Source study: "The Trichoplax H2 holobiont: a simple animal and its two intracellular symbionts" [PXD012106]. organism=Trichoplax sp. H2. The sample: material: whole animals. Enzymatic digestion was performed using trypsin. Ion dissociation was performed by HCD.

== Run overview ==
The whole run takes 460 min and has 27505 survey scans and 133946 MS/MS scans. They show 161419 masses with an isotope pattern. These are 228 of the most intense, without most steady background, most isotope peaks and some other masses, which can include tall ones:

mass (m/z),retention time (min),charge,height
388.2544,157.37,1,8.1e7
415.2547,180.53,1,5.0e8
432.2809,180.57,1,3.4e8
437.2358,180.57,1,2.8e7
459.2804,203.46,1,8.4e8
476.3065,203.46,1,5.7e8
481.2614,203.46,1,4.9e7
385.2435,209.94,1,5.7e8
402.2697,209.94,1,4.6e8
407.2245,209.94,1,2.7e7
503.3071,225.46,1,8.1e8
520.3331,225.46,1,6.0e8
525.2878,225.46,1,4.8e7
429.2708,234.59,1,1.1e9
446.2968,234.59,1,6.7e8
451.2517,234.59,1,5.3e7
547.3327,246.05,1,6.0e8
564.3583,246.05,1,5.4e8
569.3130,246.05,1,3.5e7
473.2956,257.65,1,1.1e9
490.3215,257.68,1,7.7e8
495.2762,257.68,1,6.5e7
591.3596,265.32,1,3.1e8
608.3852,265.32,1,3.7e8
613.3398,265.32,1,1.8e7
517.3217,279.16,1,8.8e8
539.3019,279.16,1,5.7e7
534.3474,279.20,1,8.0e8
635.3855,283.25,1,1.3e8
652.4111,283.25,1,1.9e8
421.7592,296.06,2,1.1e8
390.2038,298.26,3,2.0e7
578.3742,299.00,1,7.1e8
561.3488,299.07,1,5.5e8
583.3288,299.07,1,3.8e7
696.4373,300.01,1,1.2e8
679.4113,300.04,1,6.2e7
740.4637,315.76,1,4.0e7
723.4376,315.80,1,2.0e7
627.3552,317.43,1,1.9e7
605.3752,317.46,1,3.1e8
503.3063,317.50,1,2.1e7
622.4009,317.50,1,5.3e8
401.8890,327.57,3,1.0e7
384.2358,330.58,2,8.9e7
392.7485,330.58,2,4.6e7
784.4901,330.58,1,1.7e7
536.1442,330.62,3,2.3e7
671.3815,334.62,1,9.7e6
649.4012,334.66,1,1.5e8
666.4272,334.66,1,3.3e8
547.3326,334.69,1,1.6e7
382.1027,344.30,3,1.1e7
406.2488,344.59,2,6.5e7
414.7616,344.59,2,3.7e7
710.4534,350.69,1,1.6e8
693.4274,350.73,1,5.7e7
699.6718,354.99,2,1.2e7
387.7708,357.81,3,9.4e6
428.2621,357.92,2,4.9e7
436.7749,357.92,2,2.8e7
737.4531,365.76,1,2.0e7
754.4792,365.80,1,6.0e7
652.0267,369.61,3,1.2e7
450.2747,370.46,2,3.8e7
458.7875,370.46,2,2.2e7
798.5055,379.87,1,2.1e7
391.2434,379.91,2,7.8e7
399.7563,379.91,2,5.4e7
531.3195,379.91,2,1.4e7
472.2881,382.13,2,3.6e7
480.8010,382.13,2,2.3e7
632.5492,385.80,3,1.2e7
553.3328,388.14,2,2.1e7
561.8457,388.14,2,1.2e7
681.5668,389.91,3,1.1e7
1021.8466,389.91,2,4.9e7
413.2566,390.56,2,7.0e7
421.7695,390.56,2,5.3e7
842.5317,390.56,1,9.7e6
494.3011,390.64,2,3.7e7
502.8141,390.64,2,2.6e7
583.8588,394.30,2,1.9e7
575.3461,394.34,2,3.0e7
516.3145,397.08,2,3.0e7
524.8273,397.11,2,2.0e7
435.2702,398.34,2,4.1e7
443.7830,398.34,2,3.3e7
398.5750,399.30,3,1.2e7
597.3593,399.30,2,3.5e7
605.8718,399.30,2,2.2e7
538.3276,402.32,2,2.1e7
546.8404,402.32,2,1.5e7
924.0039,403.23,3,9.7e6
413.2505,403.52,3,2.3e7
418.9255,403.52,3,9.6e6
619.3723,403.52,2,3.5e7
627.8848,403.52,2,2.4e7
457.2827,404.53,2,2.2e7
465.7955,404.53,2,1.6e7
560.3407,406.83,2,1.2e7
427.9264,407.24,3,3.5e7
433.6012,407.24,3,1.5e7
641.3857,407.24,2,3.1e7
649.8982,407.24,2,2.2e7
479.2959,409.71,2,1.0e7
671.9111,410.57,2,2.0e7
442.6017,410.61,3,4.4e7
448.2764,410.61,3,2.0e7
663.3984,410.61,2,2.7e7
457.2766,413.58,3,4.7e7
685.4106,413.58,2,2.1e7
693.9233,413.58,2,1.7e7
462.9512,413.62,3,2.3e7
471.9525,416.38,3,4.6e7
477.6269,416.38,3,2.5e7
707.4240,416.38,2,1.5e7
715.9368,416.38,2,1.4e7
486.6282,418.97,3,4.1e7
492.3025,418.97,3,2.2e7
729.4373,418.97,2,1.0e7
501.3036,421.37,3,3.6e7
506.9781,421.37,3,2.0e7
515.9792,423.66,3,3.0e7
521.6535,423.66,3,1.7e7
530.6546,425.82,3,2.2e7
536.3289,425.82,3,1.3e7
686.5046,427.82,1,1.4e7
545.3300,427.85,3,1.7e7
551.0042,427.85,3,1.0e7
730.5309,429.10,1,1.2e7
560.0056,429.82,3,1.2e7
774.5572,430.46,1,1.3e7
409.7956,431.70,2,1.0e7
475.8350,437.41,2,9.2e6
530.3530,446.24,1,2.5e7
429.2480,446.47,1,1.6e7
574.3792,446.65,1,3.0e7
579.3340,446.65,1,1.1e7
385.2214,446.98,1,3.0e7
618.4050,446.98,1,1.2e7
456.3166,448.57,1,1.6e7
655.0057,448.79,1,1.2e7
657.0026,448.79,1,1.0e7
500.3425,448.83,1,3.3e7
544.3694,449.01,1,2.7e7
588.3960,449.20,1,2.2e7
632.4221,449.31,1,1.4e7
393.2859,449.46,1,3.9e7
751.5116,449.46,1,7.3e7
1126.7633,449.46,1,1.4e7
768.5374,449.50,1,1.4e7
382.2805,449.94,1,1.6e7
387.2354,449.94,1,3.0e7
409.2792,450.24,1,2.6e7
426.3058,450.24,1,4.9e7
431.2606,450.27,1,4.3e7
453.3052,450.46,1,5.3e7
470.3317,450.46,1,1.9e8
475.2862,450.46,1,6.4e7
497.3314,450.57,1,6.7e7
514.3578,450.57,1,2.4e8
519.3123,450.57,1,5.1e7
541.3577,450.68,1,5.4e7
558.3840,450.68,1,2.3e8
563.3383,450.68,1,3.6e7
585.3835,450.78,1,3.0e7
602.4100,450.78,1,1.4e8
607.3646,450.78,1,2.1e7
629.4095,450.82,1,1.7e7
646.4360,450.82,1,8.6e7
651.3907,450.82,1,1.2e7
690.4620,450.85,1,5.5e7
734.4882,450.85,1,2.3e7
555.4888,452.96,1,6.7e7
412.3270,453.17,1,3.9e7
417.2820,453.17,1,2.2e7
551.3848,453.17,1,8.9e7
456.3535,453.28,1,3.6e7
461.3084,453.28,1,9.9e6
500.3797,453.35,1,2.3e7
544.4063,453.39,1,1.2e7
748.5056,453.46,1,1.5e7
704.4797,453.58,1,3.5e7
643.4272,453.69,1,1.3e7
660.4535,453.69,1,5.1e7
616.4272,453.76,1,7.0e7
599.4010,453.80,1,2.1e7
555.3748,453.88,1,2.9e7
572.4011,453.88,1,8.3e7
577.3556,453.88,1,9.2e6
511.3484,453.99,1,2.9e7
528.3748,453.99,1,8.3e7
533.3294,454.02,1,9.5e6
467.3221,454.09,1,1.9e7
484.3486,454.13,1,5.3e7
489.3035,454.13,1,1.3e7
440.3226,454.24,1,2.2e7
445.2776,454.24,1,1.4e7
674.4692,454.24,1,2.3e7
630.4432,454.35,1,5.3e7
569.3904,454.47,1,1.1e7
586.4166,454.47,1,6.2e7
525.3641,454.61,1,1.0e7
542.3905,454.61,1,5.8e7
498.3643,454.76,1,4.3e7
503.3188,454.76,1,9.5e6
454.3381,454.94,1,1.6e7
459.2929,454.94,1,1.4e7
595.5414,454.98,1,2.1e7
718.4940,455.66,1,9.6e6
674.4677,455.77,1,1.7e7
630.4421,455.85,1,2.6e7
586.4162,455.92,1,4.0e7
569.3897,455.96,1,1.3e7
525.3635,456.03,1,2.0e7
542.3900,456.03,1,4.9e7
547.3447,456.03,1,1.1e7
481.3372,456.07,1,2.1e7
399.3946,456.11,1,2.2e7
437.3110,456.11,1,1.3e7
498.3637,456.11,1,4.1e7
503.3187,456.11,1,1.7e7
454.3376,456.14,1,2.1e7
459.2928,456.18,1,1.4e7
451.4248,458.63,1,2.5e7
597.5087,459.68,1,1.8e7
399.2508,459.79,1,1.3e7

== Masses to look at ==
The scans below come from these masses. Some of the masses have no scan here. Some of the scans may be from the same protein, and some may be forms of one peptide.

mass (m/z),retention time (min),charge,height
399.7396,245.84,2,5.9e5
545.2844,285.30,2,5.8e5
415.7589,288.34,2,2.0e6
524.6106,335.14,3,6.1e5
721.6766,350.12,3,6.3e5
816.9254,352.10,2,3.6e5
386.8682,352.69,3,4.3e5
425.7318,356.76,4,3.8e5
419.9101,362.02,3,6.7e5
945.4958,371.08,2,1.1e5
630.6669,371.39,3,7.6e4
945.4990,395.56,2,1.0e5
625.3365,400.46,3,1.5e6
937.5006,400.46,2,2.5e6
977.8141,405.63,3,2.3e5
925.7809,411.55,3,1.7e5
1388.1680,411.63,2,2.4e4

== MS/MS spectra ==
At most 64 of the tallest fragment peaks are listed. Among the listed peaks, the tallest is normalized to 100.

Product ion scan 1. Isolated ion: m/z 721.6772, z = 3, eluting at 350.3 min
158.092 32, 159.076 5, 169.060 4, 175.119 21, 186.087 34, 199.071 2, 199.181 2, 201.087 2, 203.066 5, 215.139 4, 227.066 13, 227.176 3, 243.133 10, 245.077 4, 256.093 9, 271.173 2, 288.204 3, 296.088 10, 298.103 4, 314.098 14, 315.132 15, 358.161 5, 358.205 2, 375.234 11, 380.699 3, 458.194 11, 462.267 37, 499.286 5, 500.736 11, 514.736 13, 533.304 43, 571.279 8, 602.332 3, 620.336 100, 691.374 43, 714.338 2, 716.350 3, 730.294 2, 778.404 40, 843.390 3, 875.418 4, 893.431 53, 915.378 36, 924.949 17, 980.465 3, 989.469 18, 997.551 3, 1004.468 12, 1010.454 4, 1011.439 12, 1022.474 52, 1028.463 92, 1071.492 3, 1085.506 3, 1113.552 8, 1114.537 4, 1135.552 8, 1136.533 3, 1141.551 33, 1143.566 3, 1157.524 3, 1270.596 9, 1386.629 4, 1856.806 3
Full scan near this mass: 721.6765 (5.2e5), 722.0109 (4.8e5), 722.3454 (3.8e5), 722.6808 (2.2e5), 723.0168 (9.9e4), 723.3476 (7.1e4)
Top hit: (pyro)-QSSTLVFEFLSKC(cam)M(ox)EMVK
Probability correct: 30%
Runners-up: (pyro)-QSSTLVFEFLSKC(cam)MEM(ox)VK (30%); something else (40%)
Too few site-determining ions to place the modification firmly.
Identified fragments (best match):
ion	m/z
y8	1028.463
b9	1022.474
y9	1141.551
y8^2+	514.736
y8-17	1011.439
b9-18	1004.468
y10-18	1270.596
b10	1135.552
y9^2+	571.279
y8-18	1010.454
b8	875.418
b2	199.071

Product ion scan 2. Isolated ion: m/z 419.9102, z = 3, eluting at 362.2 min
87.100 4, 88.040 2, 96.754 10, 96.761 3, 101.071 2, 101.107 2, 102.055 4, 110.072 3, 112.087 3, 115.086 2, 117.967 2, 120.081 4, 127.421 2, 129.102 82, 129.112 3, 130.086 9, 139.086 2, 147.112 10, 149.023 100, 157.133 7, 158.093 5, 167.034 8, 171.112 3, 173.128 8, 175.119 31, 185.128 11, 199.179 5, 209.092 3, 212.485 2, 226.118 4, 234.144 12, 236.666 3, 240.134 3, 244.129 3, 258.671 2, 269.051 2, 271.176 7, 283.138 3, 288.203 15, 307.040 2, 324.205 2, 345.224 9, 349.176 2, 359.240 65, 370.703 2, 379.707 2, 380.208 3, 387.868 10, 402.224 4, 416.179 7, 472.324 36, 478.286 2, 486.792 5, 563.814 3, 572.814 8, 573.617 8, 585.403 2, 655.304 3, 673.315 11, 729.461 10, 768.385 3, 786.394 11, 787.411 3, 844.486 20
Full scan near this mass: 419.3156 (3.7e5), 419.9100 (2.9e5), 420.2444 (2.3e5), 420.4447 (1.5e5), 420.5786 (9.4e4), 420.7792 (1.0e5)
Top hit: IGDKDGSLIALR
Probability correct: 99%
Identified fragments:
ion	m/z
y3	359.240
y4	472.324
y1	175.119
y8	844.486
y2	288.203
b7	673.315
b8	786.394
y7	729.461
y11^2+	572.814
int(GDKD)	416.179
y2-17	271.176
y9^2+	486.792
y1-17	158.093
imm R	129.112
b7-18	655.304
y4^2+	236.666
b8-18	768.385
b2	171.112
imm R-17	112.087
y11-18^2+	563.814
y9-17^2+	478.286
y5	585.403
imm K	101.107
imm D	88.040

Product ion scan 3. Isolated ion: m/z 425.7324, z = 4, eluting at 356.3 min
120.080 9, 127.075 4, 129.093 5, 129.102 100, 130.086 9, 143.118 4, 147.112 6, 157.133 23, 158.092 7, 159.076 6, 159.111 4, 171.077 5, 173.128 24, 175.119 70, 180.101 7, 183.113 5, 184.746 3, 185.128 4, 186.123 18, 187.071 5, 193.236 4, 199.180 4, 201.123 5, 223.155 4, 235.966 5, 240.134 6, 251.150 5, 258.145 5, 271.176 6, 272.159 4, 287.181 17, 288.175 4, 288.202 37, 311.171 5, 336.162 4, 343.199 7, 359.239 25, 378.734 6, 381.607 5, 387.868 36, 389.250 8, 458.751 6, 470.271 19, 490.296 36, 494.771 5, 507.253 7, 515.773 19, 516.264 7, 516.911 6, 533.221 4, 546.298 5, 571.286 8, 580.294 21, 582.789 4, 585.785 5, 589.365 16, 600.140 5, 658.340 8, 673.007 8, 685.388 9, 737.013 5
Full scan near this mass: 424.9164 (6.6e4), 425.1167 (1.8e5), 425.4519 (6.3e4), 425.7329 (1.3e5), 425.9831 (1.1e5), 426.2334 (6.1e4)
Top hit: LASIGVENVEDNRRK
Probability correct: 99%
Identified fragments:
ion	m/z
y1-18	129.102
a2	157.133
y9^2+	580.294
y8^2+	515.773
y4^2+	287.181
y1-17	130.086
y11^2+	658.340
y9-18^2+	571.286
y8-17^2+	507.253
y1	147.112
y7^2+	458.751
b2	185.128
b3	272.159

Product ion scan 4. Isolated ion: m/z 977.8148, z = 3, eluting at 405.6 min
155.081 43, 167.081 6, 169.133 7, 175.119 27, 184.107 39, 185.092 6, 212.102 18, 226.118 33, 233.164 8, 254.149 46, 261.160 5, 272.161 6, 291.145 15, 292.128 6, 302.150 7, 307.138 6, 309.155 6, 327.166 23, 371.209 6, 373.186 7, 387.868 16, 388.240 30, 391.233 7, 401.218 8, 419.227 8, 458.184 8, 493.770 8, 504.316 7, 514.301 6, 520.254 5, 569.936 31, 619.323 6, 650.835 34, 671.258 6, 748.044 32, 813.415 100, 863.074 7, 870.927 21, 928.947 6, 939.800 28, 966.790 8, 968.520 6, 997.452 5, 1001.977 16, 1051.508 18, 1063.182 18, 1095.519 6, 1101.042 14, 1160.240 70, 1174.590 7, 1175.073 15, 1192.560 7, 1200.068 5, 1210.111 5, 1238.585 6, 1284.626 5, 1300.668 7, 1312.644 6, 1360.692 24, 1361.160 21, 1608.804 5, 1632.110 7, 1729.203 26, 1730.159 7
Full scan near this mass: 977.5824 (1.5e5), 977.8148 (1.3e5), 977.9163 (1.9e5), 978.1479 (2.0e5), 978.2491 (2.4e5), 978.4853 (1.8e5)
Top hit: NPPGFAFVVFDDPLDAQDAVEALDGRR
Probability correct: 99%
Identified fragments:
ion	m/z
y15^2+	813.415
int(PG)	155.081
a2	184.107
y12^2+	650.835
y3	388.240
y26^3+	939.800
y1	175.119
y16^2+	870.927
y19^2+	1051.508
b2	212.102
y18^2+	1001.977
b3-18	291.145
y20^2+	1101.042
y9^2+	493.770
y21^2+	1174.590
int(PGFA)	373.186
int(PGF)	302.150
y12	1300.668
int(PGFAFV)	619.323
y9-18	968.520
b3-17	292.128
b3	309.155
y3-17	371.209
y22^2+	1210.111
int(PGFAF)	520.254
y15-17	1608.804

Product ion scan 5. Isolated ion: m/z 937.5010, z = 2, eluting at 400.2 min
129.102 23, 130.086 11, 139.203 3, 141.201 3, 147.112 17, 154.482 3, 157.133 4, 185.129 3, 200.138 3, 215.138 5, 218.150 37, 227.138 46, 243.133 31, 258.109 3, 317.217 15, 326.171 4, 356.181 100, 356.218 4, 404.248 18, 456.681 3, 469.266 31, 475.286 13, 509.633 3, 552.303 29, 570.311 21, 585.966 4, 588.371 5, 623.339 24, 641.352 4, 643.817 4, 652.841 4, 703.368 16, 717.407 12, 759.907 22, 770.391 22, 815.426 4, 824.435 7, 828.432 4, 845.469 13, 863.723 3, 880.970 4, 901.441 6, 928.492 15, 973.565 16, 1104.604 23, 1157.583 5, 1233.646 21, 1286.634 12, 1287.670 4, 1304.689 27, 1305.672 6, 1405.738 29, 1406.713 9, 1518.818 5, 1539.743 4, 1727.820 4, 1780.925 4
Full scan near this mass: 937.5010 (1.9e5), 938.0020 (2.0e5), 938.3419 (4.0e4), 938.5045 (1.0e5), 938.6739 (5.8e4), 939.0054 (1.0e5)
Top hit: (ac)-ALELTAEMKQELASVAK
Probability correct: 99%
Identified fragments:
ion	m/z
b3	356.181
b2	227.138
y2	218.150
b4	469.266
int(LE)	243.133
y13	1405.738
b5-18	552.303
y12	1304.689
b6-18	623.339
y10	1104.604
y1-18	129.102
b7	770.391
y14^2+	759.907
b5	570.311
y11	1233.646
y4	404.248
y1	147.112
y9	973.565
y13^2+	703.368
y3	317.217
precursor-18^2+	928.492
y5	475.286
y8	845.469
b11	1286.634
y7	717.407
y1-17	130.086
y15^2+	824.435
b8	901.441
int(LT)	215.138
y14	1518.818
b10	1157.583
y6	588.371
y16^2+	880.970
b6	641.352
int(LEL)	356.218
b11^2+	643.817
y12^2+	652.841
y15-18^2+	815.426
int(LA-28)	157.133
y8-17	828.432
y12-17	1287.670
int(LA)	185.129
y2-18	200.138
int(QE)	258.109

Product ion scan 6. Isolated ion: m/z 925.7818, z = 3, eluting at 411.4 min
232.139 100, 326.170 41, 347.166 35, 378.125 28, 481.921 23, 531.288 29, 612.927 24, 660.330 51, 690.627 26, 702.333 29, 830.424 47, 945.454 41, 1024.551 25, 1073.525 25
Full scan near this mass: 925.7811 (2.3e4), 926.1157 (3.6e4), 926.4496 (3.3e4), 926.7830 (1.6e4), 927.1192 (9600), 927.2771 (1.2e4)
Top hit: NPPGFAFVVFDDPLDAQDAVEALDGR
Probability correct: 90%
Identified fragments:
ion	m/z
y2	232.139
y6	660.330
b8	830.424
y9	945.454
int(DPL)	326.170
y3	347.166
y5	531.288
y10	1073.525

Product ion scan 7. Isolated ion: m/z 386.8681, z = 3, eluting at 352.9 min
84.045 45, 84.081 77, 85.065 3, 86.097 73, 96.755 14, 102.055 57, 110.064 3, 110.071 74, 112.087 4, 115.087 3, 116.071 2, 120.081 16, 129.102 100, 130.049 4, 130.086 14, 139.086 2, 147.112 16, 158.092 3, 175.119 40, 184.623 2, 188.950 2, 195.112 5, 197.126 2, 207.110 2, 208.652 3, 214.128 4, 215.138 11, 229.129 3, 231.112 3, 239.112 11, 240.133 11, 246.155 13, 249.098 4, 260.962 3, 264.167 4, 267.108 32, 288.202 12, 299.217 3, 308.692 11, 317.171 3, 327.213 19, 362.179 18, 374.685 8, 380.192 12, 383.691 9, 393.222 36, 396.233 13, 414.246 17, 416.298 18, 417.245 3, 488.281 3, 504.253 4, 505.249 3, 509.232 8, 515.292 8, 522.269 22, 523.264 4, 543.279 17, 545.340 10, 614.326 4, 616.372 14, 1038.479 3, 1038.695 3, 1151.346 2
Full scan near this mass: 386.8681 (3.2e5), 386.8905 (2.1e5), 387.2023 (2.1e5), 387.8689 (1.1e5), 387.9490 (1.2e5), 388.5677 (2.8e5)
Top hit: HEIEKEFAR
Probability correct: 99%
Identified fragments:
ion	m/z
imm K-17	84.081
imm H	110.071
imm L/I	86.097
imm E	102.055
imm E-18	84.045
y1	175.119
y3	393.222
b2	267.108
y4	522.269
b3-18	362.179
imm F	120.081
y2	246.155
b3	380.192
a2	239.112
b6^2+	383.691
b6-18^2+	374.685
b4	509.232
y4-18	504.253
b2-18	249.098
imm R-17	112.087
y2-17	229.129
y4-17	505.249
y1-17	158.092
y5-17^2+	317.171

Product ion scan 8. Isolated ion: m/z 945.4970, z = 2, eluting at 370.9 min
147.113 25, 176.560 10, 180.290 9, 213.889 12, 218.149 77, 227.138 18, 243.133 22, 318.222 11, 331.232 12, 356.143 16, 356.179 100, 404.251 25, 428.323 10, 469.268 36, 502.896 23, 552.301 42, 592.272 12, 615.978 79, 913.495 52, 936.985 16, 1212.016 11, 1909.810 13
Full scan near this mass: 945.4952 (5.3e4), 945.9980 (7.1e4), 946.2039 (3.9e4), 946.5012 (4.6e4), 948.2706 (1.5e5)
Compared with scan 5, the neutral mass is about 15.99 Da heavier. Shared peaks include scan 5's b2, b3, b4, y1, y2 and y4.
Top hit: (ac)-ALELTAEM(ox)KQELASVAK
Probability correct: 90%
Identified fragments:
ion	m/z
b3	356.179
y2	218.149
precursor-64^2+	913.495
b5-18	552.301
b4	469.268
y4	404.251
y1	147.113
int(LE)	243.133
b2	227.138
precursor-17^2+	936.985

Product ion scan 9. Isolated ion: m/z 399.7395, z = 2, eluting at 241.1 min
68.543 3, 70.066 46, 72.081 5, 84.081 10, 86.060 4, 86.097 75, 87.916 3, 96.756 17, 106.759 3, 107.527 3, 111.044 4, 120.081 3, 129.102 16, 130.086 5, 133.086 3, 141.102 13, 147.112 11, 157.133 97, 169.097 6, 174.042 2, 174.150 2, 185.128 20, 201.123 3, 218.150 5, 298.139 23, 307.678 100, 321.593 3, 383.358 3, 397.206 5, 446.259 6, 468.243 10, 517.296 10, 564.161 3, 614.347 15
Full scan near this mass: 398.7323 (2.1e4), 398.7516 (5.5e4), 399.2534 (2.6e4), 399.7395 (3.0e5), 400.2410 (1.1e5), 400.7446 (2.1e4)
Top hit: ALPAEVAK
Probability correct: 99%
Identified fragments:
ion	m/z
y6^2+	307.678
a2	157.133
imm L/I	86.097
imm P	70.066
int(PAE)	298.139
b2	185.128
y1-18	129.102
y6	614.347
int(PA-28)	141.102
y1	147.112
y5	517.296
int(PAEVA)	468.243
imm K-17	84.081
y4	446.259
int(PA)	169.097
int(PAEV)	397.206
y2	218.150
y1-17	130.086
imm V	72.081
y2-17	201.123

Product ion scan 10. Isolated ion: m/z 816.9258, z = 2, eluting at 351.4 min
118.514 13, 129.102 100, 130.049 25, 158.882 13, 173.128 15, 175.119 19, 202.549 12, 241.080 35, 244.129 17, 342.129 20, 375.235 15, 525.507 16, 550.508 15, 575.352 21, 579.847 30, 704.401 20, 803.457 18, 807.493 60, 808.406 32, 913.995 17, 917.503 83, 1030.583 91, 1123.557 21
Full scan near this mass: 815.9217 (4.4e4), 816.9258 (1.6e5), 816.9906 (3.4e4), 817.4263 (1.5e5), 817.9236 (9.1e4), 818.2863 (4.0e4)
Top hit: (ac)-SETDKLNVESIISR
Probability correct: 99%
Identified fragments:
ion	m/z
y9	1030.583
y8	917.503
b2-18	241.080
precursor-17^2+	808.406
y10^2+	579.847
b1	130.049
y5	575.352
b3-18	342.129
y6	704.401
y1	175.119
y7	803.457
int(DK)	244.129
y3	375.235

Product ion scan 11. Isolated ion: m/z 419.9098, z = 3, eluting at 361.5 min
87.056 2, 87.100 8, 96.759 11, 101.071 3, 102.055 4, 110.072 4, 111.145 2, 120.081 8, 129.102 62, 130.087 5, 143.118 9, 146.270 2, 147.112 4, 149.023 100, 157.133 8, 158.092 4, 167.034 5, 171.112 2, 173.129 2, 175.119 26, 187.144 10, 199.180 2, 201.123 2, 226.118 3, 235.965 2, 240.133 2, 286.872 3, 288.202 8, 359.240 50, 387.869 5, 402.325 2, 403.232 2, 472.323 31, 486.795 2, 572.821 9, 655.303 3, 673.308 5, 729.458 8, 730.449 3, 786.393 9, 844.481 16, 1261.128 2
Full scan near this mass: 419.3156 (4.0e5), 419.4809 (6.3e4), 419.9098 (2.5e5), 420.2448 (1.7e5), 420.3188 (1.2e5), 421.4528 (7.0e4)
Same precursor as scan 2. Recurring here: scan 2's y1, y2, y3, y4, y7, y8, y9^2+ and y11^2+.
Top hit: IGDKDGSLIALR
Probability correct: 99%
Identified fragments:
ion	m/z
y3	359.240
y4	472.323
y1	175.119
y8	844.481
a2	143.118
y11^2+	572.821
b8	786.393
y2	288.202
y7	729.458
b7	673.308
y1-17	158.092
b7-18	655.303
int(SL)	201.123
int(SL-28)	173.129
b2	171.112
y9^2+	486.795

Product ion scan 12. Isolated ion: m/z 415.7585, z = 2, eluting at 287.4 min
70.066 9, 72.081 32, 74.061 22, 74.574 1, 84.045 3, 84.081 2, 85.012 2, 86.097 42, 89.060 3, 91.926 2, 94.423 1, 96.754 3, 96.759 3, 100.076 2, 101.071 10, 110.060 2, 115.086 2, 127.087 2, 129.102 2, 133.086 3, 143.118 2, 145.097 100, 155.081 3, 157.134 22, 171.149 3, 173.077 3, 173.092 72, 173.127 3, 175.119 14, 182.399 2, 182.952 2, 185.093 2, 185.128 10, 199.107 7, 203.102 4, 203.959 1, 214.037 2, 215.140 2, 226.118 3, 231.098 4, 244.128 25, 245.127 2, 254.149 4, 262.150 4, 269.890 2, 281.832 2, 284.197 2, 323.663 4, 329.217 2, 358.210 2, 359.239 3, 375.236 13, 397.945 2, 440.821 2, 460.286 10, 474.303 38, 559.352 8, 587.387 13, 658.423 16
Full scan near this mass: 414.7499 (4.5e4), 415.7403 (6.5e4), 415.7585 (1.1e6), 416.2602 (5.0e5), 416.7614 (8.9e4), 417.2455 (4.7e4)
Top hit: ATVVTLAR
Probability correct: 99%
Identified fragments:
ion	m/z
a2	145.097
b2	173.092
imm L/I	86.097
imm V	72.081
imm T	74.061
int(LA-28)	157.134
y6	658.423
y1	175.119
int(LA)	185.128
y4	460.286
y5	559.352
b3-18	254.149
y3	359.239
b2-18	155.081
int(TL)	215.140

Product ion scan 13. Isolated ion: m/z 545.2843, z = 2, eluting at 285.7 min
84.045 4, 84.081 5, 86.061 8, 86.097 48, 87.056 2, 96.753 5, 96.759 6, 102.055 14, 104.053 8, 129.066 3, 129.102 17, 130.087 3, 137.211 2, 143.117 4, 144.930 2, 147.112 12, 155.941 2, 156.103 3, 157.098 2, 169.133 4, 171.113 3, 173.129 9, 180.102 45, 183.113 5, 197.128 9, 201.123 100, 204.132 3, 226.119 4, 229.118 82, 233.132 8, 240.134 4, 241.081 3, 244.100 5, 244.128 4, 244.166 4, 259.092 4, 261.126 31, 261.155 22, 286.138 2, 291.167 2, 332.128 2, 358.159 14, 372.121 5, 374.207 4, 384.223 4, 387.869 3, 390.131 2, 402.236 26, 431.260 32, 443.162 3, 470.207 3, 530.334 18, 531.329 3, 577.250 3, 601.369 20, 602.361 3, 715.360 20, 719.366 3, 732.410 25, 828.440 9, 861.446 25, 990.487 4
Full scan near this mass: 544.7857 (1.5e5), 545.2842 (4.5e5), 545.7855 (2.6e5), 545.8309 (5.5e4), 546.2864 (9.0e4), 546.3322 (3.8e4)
Top hit: VEEMAVGLNK
Probability correct: 99%
Identified fragments:
ion	m/z
a2	201.123
b2	229.118
imm L/I	86.097
y4	431.260
y7	732.410
y8	861.446
y2	261.155
y6	601.369
y5	530.334
y1-18	129.102
imm E	102.055
b3	358.159
y1	147.112
imm M	104.053
int(EEM-18)	372.121
imm K-17	84.081
y2-17	244.128
int(AV-28)	143.117
int(VGLN)	384.223
y9	990.487
imm E-18	84.045
int(EE)	259.092
int(AV)	171.113
int(EE-18)	241.081
y1-17	130.087
imm N	87.056
int(EEM)	390.131
int(EMA)	332.128
int(VG)	157.098

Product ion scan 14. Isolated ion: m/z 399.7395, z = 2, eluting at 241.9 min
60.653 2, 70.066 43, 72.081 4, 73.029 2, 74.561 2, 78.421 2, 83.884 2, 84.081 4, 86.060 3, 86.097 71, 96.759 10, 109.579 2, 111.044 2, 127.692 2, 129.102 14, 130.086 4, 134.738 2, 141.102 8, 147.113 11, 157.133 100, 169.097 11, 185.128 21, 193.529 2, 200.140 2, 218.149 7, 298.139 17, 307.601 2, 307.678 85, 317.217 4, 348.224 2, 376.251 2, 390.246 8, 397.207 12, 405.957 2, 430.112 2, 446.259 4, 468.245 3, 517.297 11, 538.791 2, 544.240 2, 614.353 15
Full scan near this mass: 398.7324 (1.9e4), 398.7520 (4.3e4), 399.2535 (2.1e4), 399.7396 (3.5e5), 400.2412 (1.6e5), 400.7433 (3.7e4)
The same precursor as scan 9. Recurring here: that scan's b2, y1, y2, y4, y5, y6 and y6^2+.
Top hit: ALPAEVAK
Probability correct: 99%
Identified fragments:
ion	m/z
a2	157.133
y6^2+	307.678
imm L/I	86.097
imm P	70.066
b2	185.128
int(PAE)	298.139
y6	614.353
y1-18	129.102
int(PAEV)	397.207
int(PA)	169.097
y5	517.297
y1	147.113
int(PA-28)	141.102
y2	218.149
y1-17	130.086
y3	317.217
imm K-17	84.081
y4	446.259
imm V	72.081
int(PAEVA)	468.245
y2-18	200.140

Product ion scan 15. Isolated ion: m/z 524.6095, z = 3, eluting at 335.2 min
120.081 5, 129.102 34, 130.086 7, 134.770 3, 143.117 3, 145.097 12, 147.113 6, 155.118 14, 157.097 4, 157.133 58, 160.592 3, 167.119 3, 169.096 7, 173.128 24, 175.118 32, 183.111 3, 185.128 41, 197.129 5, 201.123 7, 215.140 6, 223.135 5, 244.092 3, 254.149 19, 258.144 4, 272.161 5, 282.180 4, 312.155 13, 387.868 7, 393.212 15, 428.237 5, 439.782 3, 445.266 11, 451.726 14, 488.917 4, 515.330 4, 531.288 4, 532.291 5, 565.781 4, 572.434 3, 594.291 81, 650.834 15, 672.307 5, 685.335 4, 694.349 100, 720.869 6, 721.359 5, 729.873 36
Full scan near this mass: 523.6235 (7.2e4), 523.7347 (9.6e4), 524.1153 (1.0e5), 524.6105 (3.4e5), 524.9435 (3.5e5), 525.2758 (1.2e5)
Relative to scan 3, this peptide measures about 128.09 Da lighter. The peaks in common include that scan's b2 and b3. Shifted by that mass, divided by the ion's charge: scan 3's y4^2+ to 223.135 (y3^2+ here), y8^2+ to 451.726 (y7^2+ here), y11^2+ to 594.291 (y10^2+ here).
Top hit: LASIGVENVEDNRR
Probability correct: 99%
Identified fragments:
ion	m/z
y12^2+	694.349
y10^2+	594.291
a2	157.133
b2	185.128
y13^2+	729.873
int(GV-28)	129.102
y1	175.118
int(SI-28)	173.128
b3-18	254.149
y11^2+	650.834
y7^2+	451.726
y3	445.266
int(SI)	201.123
y13-18^2+	720.869
y13-17^2+	721.359
y3^2+	223.135
b3	272.161
y3-17	428.237
y5-17	672.307
int(SIG)	258.144
int(GV)	157.097
y9^2+	565.781
int(SI-18)	183.111
b2-18	167.119
int(EN)	244.092

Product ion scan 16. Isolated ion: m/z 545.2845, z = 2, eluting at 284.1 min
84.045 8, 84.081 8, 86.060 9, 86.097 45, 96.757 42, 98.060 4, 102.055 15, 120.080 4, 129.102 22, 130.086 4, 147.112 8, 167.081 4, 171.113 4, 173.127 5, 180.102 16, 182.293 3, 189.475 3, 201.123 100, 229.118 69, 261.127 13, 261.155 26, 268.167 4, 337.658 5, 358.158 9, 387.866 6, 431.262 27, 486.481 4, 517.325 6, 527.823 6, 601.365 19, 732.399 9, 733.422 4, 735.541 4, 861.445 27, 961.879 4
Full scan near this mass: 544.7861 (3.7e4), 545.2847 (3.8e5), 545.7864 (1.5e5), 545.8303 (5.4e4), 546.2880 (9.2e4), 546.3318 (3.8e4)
The same precursor as scan 13, but 2 min earlier. The peaks in common include scan 13's b2, b3, y1, y2, y4, y6, y7 and y8.
Top hit: VEEMAVGLNK
Probability correct: 99%
Identified fragments:
ion	m/z
a2	201.123
b2	229.118
imm L/I	86.097
y4	431.262
y8	861.445
y2	261.155
y1-18	129.102
y6	601.365
imm E	102.055
b3	358.158
y7	732.399
y1	147.112
imm E-18	84.045
imm K-17	84.081
y1-17	130.086
int(AV)	171.113

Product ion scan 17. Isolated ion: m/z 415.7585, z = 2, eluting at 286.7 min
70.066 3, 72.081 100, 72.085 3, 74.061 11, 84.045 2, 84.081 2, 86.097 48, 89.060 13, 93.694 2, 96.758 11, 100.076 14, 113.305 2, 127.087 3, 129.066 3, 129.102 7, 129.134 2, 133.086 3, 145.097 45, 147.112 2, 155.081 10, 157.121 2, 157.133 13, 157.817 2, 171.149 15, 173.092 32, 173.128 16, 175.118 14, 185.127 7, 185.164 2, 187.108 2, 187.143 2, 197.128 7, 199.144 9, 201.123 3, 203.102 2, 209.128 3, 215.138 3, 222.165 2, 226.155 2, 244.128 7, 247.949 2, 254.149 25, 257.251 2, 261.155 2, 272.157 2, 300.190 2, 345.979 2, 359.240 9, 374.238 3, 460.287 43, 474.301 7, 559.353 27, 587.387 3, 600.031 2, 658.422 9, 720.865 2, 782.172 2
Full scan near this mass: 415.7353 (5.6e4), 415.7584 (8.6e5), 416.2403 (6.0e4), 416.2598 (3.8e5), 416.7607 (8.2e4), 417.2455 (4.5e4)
The same precursor as scan 12. Shared peaks include scan 12's b2, y1, y3, y4, y5 and y6.
Top hit: ATVVTLAR
Probability correct: 99%
Identified fragments:
ion	m/z
imm V	72.081
imm L/I	86.097
a2	145.097
y4	460.287
b2	173.092
y5	559.353
b3-18	254.149
int(TV-28)	173.128
int(VV-28)	171.149
y1	175.118
int(LA-28)	157.133
imm T	74.061
b2-18	155.081
y6	658.422
y3	359.240
int(VV)	199.144
int(TL-18)	197.128
int(LA)	185.127
int(TV)	201.123
int(TL)	215.138
int(TL-28)	187.143
int(TVV)	300.190
b3	272.157

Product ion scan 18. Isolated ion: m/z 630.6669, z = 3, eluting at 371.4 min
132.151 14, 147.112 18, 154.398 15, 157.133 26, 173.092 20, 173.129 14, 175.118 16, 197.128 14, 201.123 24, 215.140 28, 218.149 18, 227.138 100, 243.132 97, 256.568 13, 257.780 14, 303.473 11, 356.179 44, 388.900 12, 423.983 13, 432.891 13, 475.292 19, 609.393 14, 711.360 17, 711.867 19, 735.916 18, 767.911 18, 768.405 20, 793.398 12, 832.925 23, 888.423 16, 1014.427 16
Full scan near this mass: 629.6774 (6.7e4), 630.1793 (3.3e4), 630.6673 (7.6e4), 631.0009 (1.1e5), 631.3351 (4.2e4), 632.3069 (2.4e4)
The same neutral mass as scan 8, in a different charge state and at about the same time. The peaks in common include scan 8's b2, b3, y1 and y2.
Top hit: (ac)-ALELTAEM(ox)KQELASVAK
Probability correct: 90%
Identified fragments:
ion	m/z
b2	227.138
b3	356.179
y2-17	201.123
y14^2+ 13C	768.405
y5	475.292
y13^2+ 13C	711.867
y1	147.112
y2	218.149
y14^2+	767.911
y13^2+	711.360

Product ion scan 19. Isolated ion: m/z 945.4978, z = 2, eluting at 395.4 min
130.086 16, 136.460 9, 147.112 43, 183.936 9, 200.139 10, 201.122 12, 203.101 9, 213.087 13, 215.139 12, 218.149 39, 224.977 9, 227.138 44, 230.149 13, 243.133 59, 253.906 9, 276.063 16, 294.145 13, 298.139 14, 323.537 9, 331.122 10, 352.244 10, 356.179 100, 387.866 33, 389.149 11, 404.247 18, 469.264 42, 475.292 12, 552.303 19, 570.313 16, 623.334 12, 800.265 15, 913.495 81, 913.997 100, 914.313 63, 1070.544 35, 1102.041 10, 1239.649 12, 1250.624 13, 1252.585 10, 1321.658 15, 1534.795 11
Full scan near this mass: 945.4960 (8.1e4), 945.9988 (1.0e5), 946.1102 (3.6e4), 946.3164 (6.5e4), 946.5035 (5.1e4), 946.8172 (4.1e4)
The same precursor as scan 8, but 25 min later. The peaks in common include scan 8's b2, b3, b4, y1, y2 and y4.
Top hit: (ac)-ALELTAEM(ox)KQELASVAK
Probability correct: 99%
Identified fragments:
ion	m/z
b3	356.179
precursor-64^2+ 13C	913.997
precursor-64^2+	913.495
b2	227.138
y1	147.112
b4	469.264
y2	218.149
b5-18	552.303
y4	404.247
y1-17	130.086
b5	570.313
b6-18	623.334
y5	475.292
y2-17	201.122
y14	1534.795
y2-18	200.139

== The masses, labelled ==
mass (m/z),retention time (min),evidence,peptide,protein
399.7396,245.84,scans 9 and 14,ALPAEVAK,Fructose-bisphosphate aldolase (B3S803)
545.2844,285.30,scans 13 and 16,VEEMAVGLNK,60S ribosomal protein L36 (B3RS96)
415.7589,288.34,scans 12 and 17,ATVVTLAR,Fructose-bisphosphate aldolase (B3S803)
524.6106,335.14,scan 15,LASIGVENVEDNRR,Fructose-bisphosphate aldolase (B3S803)
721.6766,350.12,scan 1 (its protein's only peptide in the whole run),(pyro)-QSSTLVFEFLSKC(cam)M(ox)EMVK (only a guess),"Importin N-terminal domain-containing protein (B3RSY5), if the peptide is right (rests on one peptide)"
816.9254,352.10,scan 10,(ac)-SETDKLNVESIISR,Serine/threonine-protein phosphatase (B3S6H7)
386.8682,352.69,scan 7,HEIEKEFAR,RRM domain-containing protein (B3S183)
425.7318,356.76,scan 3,LASIGVENVEDNRRK,Fructose-bisphosphate aldolase (B3S803)
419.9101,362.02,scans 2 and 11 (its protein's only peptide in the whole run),IGDKDGSLIALR,26S proteasome non-ATPase regulatory subunit 6 (B3RI98) (rests on one peptide)
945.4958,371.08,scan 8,(ac)-ALELTAEM(ox)KQELASVAK,Fructose-bisphosphate aldolase (B3S803)
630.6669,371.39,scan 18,(ac)-ALELTAEM(ox)KQELASVAK,Fructose-bisphosphate aldolase (B3S803)
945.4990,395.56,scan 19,(ac)-ALELTAEM(ox)KQELASVAK,Fructose-bisphosphate aldolase (B3S803)
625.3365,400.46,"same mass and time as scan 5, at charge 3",(ac)-ALELTAEMKQELASVAK,Fructose-bisphosphate aldolase (B3S803)
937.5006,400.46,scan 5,(ac)-ALELTAEMKQELASVAK,Fructose-bisphosphate aldolase (B3S803)
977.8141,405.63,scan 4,NPPGFAFVVFDDPLDAQDAVEALDGRR,RRM domain-containing protein (B3S183)
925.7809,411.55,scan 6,NPPGFAFVVFDDPLDAQDAVEALDGR,RRM domain-containing protein (B3S183)
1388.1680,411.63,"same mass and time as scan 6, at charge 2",NPPGFAFVVFDDPLDAQDAVEALDGR,RRM domain-containing protein (B3S183)

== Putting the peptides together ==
- Scans 3, 5, 8, 9, 12, 14, 15, 17, 18 and 19: 5 peptides of Fructose-bisphosphate aldolase (TRIADDRAFT_38271, B3S803, Trichoplax adhaerens). These scans cover residues 2-18, 41-55 and 241-256 of its 361 residues.
- Scans 4, 6 and 7: 3 peptides of RRM domain-containing protein (TRIADDRAFT_64092, B3S183, Trichoplax adhaerens). These scans cover residues 19-27 and 39-65 of its 247 residues.